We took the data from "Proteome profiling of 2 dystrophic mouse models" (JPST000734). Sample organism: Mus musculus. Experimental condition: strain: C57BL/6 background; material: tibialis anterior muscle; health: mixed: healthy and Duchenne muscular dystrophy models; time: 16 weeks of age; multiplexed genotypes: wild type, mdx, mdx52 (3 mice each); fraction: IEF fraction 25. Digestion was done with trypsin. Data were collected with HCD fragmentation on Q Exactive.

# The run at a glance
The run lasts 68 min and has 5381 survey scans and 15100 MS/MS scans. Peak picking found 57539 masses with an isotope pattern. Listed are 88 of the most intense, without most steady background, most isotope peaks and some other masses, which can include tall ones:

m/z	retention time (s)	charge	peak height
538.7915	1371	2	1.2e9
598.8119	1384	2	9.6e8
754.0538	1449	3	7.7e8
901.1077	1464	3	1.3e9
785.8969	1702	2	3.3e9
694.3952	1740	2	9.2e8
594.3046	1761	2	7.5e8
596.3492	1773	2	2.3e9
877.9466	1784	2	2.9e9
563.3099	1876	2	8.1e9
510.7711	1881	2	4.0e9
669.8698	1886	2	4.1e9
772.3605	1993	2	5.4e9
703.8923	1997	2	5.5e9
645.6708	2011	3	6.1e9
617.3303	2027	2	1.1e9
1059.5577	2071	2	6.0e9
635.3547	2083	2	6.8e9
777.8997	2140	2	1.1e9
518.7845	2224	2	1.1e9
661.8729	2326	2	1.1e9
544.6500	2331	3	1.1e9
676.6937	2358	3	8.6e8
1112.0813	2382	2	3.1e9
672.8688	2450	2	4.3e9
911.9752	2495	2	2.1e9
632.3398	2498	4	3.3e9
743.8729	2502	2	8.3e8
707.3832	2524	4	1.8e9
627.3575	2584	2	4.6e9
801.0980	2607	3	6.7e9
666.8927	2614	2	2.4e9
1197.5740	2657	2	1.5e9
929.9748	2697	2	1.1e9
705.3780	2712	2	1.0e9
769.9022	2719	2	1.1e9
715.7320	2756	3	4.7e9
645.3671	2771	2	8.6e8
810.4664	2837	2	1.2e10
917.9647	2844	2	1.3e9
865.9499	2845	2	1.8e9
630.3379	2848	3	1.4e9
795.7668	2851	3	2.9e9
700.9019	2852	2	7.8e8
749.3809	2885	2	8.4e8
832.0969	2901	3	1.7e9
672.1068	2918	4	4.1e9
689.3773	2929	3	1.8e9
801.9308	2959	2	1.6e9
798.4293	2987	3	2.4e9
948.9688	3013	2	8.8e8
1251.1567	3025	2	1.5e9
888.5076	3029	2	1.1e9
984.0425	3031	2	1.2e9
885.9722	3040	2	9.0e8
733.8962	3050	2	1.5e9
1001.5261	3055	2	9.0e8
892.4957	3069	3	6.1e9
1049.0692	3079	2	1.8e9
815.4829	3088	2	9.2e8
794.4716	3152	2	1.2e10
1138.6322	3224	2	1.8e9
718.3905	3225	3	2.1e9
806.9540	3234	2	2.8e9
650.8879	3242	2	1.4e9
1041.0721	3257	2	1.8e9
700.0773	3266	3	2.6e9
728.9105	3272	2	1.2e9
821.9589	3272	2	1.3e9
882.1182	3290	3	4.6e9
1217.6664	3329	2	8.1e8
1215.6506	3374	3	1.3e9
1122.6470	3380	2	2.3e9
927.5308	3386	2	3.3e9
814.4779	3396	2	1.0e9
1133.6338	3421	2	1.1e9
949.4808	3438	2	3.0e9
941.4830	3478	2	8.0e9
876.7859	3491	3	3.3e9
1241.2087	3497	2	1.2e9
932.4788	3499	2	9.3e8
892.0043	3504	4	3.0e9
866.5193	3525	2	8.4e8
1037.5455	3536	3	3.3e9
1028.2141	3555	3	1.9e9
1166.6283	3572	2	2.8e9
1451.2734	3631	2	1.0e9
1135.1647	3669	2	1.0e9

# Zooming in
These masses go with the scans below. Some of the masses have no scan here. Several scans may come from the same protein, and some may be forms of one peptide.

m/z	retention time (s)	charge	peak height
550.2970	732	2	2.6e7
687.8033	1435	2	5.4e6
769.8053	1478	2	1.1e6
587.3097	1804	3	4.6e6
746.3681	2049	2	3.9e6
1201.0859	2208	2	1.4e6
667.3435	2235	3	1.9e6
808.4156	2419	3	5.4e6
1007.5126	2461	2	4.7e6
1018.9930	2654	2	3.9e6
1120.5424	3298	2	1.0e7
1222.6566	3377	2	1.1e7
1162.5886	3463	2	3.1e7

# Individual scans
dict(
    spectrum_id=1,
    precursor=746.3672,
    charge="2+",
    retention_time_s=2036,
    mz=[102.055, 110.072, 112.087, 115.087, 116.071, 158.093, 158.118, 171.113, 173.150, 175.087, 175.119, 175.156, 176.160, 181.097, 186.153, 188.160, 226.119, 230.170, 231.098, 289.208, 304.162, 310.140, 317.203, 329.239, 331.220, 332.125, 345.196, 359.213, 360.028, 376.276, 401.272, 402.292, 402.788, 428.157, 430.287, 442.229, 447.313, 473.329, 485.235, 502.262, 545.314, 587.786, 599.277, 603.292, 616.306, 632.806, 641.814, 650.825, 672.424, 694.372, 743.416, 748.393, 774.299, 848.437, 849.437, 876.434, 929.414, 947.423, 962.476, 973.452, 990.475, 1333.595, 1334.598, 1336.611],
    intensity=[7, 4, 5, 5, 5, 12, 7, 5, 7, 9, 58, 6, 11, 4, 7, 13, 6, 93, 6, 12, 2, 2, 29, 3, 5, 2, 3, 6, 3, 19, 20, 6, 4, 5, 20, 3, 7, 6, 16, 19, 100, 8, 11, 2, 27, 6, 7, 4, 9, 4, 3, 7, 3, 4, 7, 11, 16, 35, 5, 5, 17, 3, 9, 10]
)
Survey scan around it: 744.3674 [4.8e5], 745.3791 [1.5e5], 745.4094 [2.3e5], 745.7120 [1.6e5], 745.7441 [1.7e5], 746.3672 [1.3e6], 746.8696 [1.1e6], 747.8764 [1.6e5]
Annotated peaks: y1 175.119, y2 304.162, y4 502.262, y5 616.306, y7 947.423, b1 317.203, b2 430.287, b3 545.314, b5 876.434, b6 990.475, y1-NH3 158.093, y4-NH3 485.235, y5-NH3 599.277, y7-H2O 929.414, b6-NH3 973.452, a1 289.208, a2 402.292, a5 848.437, a6 962.476, internal TE 231.098, internal W[+15.9949]E 332.125, imm. E 102.055, imm. R-NH3 112.087, cleaved tag 230.170
Plausible peptides:
* [+229.1629]-SLDW[+15.9949]ENPTER 75%
Protein: Glycogen debranching enzyme (Agl, F8VPN4), if the peptide is right

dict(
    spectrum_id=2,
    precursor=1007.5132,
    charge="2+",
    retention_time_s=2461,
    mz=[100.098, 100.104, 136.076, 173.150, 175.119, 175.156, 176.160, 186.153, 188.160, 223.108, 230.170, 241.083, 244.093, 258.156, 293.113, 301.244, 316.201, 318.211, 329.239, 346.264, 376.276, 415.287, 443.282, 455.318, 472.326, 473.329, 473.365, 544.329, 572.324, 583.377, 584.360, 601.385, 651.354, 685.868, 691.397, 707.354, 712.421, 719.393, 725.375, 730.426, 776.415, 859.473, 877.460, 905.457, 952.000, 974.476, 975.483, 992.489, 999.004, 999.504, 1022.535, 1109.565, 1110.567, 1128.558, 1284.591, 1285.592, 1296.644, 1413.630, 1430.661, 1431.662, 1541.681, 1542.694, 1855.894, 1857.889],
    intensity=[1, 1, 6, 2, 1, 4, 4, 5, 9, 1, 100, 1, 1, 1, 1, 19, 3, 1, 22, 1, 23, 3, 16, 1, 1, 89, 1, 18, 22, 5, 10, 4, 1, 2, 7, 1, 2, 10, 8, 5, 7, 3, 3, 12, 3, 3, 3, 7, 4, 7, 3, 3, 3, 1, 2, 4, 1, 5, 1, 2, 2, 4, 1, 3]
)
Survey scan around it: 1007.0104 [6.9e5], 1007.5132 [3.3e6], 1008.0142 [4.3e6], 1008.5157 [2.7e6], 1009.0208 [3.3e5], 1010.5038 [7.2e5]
Annotated peaks: y1 376.276, y2 473.329, y3 601.385, y4 730.426, y5 859.473, y6 1022.535, y7 1109.565, b1 329.239, b2 443.282, b3 572.324, b4 719.393, b5 776.415, b6 905.457, b7 992.489, b9 1284.591, b10 1413.630, y2-H2O 455.318, y3-H2O 583.377, y3-NH3 584.360, y4-H2O 712.421, b7-H2O 974.476, a1 301.244, a2 415.287, a3 544.329, a4 691.397, a6 877.460, p-NH3^2 999.004, internal NE 244.093, internal YE 293.113, imm. Y 136.076, cleaved tag 230.170, b7-H2O+i 975.483, p-NH3^2+i 999.504, y7+i 1110.567
Plausible peptides:
* [+229.1629]-VNEFGESYEEQPK[+229.1629] 99%
Protein: Lipid scramblase CLPTM1L (Clptm1l, Q8BXA5)

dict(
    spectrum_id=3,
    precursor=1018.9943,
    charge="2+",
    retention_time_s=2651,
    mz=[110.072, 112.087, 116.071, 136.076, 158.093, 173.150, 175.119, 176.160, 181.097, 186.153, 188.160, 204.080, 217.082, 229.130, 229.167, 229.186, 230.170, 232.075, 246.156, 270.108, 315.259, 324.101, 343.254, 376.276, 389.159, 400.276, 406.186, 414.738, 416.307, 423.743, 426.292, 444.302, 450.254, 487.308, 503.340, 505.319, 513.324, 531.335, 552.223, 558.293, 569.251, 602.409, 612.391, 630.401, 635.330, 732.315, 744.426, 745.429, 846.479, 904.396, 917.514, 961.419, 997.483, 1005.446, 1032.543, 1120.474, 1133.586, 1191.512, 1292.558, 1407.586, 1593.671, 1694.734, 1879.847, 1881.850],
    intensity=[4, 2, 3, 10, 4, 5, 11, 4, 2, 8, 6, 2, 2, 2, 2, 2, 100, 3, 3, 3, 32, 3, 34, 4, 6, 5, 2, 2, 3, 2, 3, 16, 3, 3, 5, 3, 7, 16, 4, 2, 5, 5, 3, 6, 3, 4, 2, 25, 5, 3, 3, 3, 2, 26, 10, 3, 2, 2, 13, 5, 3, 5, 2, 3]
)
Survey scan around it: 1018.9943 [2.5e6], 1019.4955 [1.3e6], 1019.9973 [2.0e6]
Annotated peaks: y1 175.119, y2 246.156, y3 406.186, y4 569.251, y5 732.315, y7 904.396, y8 1005.446, y9 1120.474, y10 1191.512, y11 1292.558, y12 1407.586, y14 1593.671, y15 1694.734, b1 343.254, b2 444.302, b3 531.335, b4 630.401, b5 745.429, b6 846.479, b7 917.514, b8 1032.543, b9 1133.586, y1-NH3 158.093, y2-NH3 229.130, y3-NH3 389.159, y4-NH3 552.223, b2-H2O 426.292, b3-H2O 513.324, b4-H2O 612.391, a1 315.259, a2 416.307, a3 503.340, a4 602.409, internal C[+57.0215]A-CO 204.080, internal DT 217.082, internal C[+57.0215]A 232.075, internal YC[+57.0215] 324.101, imm. R-NH3 112.087, imm. Y 136.076, cleaved tag 230.170
Plausible peptides:
* [+229.1629]-ITSVDTADTATYYC[+57.0215]AR 99%
Protein: Immunoglobulin heavy variable V8-12 (Ighv8-12, A0A0G2JDE1)

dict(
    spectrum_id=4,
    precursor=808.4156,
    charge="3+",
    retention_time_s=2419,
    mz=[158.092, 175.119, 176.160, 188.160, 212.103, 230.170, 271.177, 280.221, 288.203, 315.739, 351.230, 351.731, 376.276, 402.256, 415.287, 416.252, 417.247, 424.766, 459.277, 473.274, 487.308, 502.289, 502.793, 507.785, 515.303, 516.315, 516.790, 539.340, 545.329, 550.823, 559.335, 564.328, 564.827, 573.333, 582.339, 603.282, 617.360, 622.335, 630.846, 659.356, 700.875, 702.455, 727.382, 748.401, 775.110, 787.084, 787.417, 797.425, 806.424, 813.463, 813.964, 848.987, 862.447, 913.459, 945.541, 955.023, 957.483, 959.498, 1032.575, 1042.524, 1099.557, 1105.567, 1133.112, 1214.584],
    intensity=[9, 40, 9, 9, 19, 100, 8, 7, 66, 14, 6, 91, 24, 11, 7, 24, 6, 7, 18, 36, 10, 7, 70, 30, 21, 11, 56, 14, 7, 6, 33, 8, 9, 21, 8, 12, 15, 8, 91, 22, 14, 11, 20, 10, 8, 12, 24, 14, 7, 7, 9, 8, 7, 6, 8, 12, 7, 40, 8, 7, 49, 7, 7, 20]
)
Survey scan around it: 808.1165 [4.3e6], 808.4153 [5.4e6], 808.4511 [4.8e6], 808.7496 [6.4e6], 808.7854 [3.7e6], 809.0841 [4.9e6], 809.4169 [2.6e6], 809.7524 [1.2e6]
Annotated peaks: y1 175.119, y2 288.203, y3 417.247, y4 516.315, y5 617.360, y6 748.401, y7 862.447, y8 959.498, b2 702.455, b2^2 351.731, b3^2 416.252, b4 945.541, b4^2 473.274, b5 1032.575, b5^2 516.790, b6^2 573.333, b7^2 630.846, b8^2 659.356, y1-NH3 158.092, y2-NH3 271.177, y10-CH4SO 1099.557, y11-CH4SO 1214.584, b5-H2O^2 507.785, b6-H2O^2 564.328, b7-NH3^2 622.335, p-CH4SO^3 787.084, internal PN 212.103, cleaved tag 230.170, b6-H2O^2+i 564.827, p-CH4SO^3+i 787.417
Plausible peptides:
* [+229.1629]-K[+229.1629]DENSIN[+0.9840]GM[+15.9949]PNMTVELR 98%
Protein: Glycogen debranching enzyme (Agl, F8VPN4)

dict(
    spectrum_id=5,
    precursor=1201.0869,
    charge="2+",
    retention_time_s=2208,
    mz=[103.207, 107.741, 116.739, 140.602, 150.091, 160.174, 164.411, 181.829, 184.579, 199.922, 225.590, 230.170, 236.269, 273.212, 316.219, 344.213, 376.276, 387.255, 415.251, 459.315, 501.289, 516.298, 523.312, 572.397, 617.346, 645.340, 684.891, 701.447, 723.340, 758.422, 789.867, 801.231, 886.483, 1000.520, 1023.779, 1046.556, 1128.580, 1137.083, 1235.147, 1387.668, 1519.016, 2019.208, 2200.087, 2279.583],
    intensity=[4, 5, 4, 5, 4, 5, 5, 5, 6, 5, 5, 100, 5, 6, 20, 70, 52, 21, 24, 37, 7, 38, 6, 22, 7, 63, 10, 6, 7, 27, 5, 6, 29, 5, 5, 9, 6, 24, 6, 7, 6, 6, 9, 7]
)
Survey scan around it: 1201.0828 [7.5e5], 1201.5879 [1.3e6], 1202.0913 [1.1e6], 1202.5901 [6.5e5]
Annotated peaks: y1 376.276, y2 523.312, b1 344.213, b2 415.251, b3 516.298, b4 645.340, b5 758.422, b6 886.483, b7 1000.520, y2-CH4SO 459.315, y3-CH4SO 572.397, y7-CH4SO 1046.556, a1 316.219, a2 387.255, a4 617.346, cleaved tag 230.170
Plausible peptides:
* [+229.1629]-NATELQNSGM[+15.9949]SEEELM[+15.9949]K[+229.1629] 99%
Protein: Peroxisomal biogenesis factor 19 (Pex19, Q8VCI5)

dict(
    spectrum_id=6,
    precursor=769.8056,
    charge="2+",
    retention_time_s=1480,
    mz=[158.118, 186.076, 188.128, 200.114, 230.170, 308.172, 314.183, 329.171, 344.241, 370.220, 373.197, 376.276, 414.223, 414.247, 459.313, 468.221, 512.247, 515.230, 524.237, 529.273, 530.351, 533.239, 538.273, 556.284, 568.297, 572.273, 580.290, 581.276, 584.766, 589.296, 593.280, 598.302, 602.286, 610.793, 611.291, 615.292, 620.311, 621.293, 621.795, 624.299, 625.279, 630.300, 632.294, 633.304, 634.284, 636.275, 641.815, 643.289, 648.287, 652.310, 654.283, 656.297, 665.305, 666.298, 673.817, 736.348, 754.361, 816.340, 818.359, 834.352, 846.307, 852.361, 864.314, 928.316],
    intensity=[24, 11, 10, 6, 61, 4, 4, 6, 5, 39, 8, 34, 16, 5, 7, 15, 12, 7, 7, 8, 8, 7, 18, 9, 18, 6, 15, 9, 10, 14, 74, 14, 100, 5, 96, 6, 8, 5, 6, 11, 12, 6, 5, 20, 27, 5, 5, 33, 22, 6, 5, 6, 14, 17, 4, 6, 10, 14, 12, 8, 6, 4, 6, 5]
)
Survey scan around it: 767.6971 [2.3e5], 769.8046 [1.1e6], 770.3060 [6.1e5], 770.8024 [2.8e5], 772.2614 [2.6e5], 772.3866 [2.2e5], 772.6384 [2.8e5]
Annotated peaks: no ion series assigned
Plausible peptides: no peptide assigned

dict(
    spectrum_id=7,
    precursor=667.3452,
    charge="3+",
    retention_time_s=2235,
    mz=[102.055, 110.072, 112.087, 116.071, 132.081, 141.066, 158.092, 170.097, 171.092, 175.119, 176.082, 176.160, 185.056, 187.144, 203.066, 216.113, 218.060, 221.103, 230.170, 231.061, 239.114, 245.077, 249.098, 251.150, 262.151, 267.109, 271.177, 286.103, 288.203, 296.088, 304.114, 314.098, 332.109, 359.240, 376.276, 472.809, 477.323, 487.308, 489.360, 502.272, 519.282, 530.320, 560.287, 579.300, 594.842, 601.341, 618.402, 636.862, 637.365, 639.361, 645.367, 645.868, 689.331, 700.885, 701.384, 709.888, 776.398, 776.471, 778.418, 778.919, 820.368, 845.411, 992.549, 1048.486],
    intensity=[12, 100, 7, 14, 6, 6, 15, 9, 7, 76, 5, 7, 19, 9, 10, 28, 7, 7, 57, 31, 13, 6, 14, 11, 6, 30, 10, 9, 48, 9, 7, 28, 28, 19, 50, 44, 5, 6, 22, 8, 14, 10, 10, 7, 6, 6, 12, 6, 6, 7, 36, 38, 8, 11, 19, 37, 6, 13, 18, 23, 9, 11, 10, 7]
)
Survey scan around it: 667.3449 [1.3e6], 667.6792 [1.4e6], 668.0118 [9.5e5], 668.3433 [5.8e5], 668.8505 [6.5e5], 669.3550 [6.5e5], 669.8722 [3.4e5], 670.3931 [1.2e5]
Annotated peaks: y1 175.119, y2 288.203, y3 359.240, y6^2 472.809, y7^2 530.320, y8^2 594.842, y9^2 645.367, y10^2 709.888, y11^2 778.418, b2 231.061, b3 332.109, y1-NH3 158.092, y2-NH3 271.177, y10-H2O^2 700.885, b3-H2O 314.098, a2 203.066, a3 304.114, internal HE-CO 239.114, internal ED 245.077, internal HE-H2O 249.098, internal LH 251.150, internal HE 267.109, internal K[+229.1629]E 487.308, imm. E 102.055, imm. H 110.072, imm. R-NH3 112.087, cleaved tag 230.170, y9^2+i 645.868, y10-H2O^2+i 701.384, y11^2+i 778.919
Plausible peptides:
* DDTLHETEDVK[+229.1629]EAIR 99%
Protein: Cytochrome b-c1 complex subunit 7 (Uqcrb, Q9D855)

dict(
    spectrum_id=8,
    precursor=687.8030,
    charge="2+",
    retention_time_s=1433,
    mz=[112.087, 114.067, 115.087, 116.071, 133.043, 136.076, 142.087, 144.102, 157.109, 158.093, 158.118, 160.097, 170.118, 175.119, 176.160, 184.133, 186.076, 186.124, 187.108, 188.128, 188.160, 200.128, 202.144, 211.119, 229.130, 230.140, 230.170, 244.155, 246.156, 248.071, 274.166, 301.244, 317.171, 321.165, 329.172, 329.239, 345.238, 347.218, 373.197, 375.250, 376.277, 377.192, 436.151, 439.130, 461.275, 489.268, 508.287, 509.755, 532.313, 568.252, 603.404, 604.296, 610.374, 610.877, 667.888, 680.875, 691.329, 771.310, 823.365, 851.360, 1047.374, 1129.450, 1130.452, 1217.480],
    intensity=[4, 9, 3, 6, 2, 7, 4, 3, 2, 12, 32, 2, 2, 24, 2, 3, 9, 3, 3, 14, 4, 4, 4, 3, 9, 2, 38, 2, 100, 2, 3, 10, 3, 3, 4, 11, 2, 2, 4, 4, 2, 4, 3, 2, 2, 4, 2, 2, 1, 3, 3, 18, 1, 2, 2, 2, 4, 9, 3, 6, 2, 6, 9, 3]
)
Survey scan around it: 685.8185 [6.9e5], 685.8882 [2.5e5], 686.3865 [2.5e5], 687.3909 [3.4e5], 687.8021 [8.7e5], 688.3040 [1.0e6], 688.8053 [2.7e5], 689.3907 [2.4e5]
Annotated peaks: y1 175.119, y2 246.156, y6 771.310, b1 329.239, b2 489.268, b3 604.296, b4 691.329, b5 851.360, b7 1129.450, y1-H2O 157.109, y1-NH3 158.093, y2-NH3 229.130, a1 301.244, a2 461.275, a5 823.365, internal SC[+57.0215] 248.071, internal C[+57.0215]YD 439.130, imm. R-NH3 112.087, imm. C(cam) 133.043, imm. Y 136.076, cleaved tag 230.170
Plausible peptides:
* [+229.1629]-VC[+57.0215]DSC[+57.0215]YDAR 99%
Protein: Zinc finger FYVE domain-containing protein 1 (Zfyve1, Q810J8)

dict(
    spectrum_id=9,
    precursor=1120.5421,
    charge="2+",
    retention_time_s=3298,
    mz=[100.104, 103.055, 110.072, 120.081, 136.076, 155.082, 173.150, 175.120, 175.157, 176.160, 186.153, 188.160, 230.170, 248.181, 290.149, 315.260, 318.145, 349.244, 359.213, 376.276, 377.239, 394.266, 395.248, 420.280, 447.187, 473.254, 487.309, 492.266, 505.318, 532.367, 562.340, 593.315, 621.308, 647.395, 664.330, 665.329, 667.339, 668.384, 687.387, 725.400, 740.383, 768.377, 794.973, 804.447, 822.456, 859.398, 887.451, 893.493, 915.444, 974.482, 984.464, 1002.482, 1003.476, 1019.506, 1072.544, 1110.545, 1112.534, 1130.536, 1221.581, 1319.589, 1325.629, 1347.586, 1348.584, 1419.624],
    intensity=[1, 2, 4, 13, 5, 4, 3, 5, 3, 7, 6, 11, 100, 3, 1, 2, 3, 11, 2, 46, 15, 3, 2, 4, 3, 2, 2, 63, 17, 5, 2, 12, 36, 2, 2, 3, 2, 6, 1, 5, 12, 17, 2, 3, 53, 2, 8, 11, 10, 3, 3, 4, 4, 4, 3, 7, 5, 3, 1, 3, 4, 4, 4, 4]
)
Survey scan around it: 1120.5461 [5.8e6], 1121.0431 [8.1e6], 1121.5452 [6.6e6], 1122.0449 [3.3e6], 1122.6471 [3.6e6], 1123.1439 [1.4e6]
Annotated peaks: y1 376.276, y2 505.318, y3 668.384, y4 725.400, y5 822.456, y6 893.493, y8 1110.545, y10 1325.629, b1 377.239, b2 492.266, b3 621.308, b4 768.377, b5 915.444, b6 1002.482, b7 1130.536, b9 1347.586, y2-H2O 487.309, y5-H2O 804.447, y9-NH3 1221.581, b6-H2O 984.464, b7-H2O 1112.534, a1 349.244, a3 593.315, a4 740.383, a5 887.451, a6 974.482, a9 1319.589, internal PG 155.082, internal PGY 318.145, internal PGYE 447.187, imm. F 120.081, imm. Y 136.076, cleaved tag 230.170, b9+i 1348.584
Plausible peptides:
* [+229.1629]-FDEFFSQGC[+57.0215]APGYEK[+229.1629] 99%
Protein: Serotransferrin (Tf, Q921I1)

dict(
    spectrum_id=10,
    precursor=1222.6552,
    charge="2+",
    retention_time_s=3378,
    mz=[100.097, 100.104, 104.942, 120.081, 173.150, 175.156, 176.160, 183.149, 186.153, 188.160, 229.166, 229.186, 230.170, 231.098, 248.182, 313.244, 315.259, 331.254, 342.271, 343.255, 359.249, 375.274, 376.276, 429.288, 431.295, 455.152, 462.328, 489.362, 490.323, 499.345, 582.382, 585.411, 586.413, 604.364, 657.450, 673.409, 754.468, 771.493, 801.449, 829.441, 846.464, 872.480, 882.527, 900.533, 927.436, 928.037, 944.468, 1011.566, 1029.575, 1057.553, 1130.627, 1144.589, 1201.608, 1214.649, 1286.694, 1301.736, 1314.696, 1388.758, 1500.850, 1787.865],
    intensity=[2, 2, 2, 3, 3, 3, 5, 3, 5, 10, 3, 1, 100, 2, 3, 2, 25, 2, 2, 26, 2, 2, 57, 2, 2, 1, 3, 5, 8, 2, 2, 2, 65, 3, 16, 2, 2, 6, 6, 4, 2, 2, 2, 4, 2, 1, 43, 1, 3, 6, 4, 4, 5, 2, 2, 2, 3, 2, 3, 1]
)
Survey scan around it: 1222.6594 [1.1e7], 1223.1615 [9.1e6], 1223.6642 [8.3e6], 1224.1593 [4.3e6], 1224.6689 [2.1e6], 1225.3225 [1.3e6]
Annotated peaks: y1 376.276, y2 489.362, y3 586.413, y4 657.450, y5 771.493, y6 900.533, y7 1029.575, y8 1130.627, y12 1500.850, b1 343.255, b2 490.323, b3 604.364, b6 829.441, b7 944.468, b8 1057.553, b9 1144.589, b10 1201.608, b11 1314.696, b15 1787.865, y1-NH3 359.249, y5-NH3 754.468, y6-H2O 882.527, y7-H2O 1011.566, b7-NH3 927.436, a1 315.259, a2 462.328, a6 801.449, a11 1286.694, internal TE 231.098, imm. F 120.081, cleaved tag 230.170
Plausible peptides:
* [+229.1629]-IFNN[-17.0265]GADLSGITEENAPLK[+229.1629] 65%
Protein: Alpha-1-antitrypsin 1-2 (Serpina1b, P22599) (or a close relative), if the peptide is right

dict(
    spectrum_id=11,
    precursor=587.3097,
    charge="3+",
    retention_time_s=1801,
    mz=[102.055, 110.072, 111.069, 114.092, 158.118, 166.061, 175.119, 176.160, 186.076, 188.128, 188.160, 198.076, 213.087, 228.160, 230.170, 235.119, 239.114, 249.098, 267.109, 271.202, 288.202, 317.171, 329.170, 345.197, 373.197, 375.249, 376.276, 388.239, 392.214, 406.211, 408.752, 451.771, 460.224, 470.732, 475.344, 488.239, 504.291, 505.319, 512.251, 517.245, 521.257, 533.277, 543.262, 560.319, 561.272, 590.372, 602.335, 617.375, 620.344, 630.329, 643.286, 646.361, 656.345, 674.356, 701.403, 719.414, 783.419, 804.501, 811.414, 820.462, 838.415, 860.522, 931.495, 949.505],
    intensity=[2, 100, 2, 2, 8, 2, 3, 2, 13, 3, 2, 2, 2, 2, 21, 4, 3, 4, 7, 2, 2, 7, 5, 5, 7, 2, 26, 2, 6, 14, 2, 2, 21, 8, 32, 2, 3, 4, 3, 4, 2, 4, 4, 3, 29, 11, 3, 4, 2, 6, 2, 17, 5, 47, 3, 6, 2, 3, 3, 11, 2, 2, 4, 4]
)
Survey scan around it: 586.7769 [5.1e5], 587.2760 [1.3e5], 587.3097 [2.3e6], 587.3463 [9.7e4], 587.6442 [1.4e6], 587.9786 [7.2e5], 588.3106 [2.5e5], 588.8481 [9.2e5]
Annotated peaks: y1 376.276, y2 475.344, y3 590.372, y4 719.414, y5 820.462, y6 949.505, b1 345.197, b2 460.224, b3 561.272, b4 674.356, b5 811.414, b5^2 406.211, b6^2 470.732, b7^2 521.257, b9^2 643.286, y4-H2O 701.403, y6-H2O 931.495, b3-H2O 543.262, b4-H2O 656.345, b7-H2O^2 512.251, a3 533.277, a4 646.361, a5 783.419, internal HE-CO 239.114, internal HE-H2O 249.098, internal HE 267.109, imm. E 102.055, imm. H 110.072, cleaved tag 230.170
Plausible peptides:
* [+229.1629]-DDTLHETEDVK[+229.1629] 99%
Protein: Cytochrome b-c1 complex subunit 7 (Uqcrb, Q9D855)

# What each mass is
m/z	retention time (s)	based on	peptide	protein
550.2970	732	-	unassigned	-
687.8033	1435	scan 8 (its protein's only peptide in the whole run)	[+229.1629]-VC[+57.0215]DSC[+57.0215]YDAR	Zfyve1 (rests on one peptide)
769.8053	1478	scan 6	unassigned	-
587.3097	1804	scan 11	[+229.1629]-DDTLHETEDVK[+229.1629]	Uqcrb
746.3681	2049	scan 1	[+229.1629]-SLDW[+15.9949]ENPTER (uncertain)	Agl, if the peptide is right
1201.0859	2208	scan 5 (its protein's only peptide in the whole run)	[+229.1629]-NATELQNSGM[+15.9949]SEEELM[+15.9949]K[+229.1629]	Pex19 (rests on one peptide)
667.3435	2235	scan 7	DDTLHETEDVK[+229.1629]EAIR	Uqcrb
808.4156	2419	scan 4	[+229.1629]-K[+229.1629]DENSIN[+0.9840]GM[+15.9949]PNMTVELR	Agl
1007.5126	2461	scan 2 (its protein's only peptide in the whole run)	[+229.1629]-VNEFGESYEEQPK[+229.1629]	Clptm1l (rests on one peptide)
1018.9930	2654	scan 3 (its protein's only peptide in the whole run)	[+229.1629]-ITSVDTADTATYYC[+57.0215]AR	Ighv8-12 (rests on one peptide)
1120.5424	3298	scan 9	[+229.1629]-FDEFFSQGC[+57.0215]APGYEK[+229.1629]	Tf
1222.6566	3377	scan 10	[+229.1629]-IFNN[-17.0265]GADLSGITEENAPLK[+229.1629] (uncertain)	Serpina1b (or a close relative), if the peptide is right
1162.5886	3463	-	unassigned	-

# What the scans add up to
- Scans 7 and 11: 2 peptides of Cytochrome b-c1 complex subunit 7 (Uqcrb, Q9D855). These scans cover residues 35-49 of its 111 residues.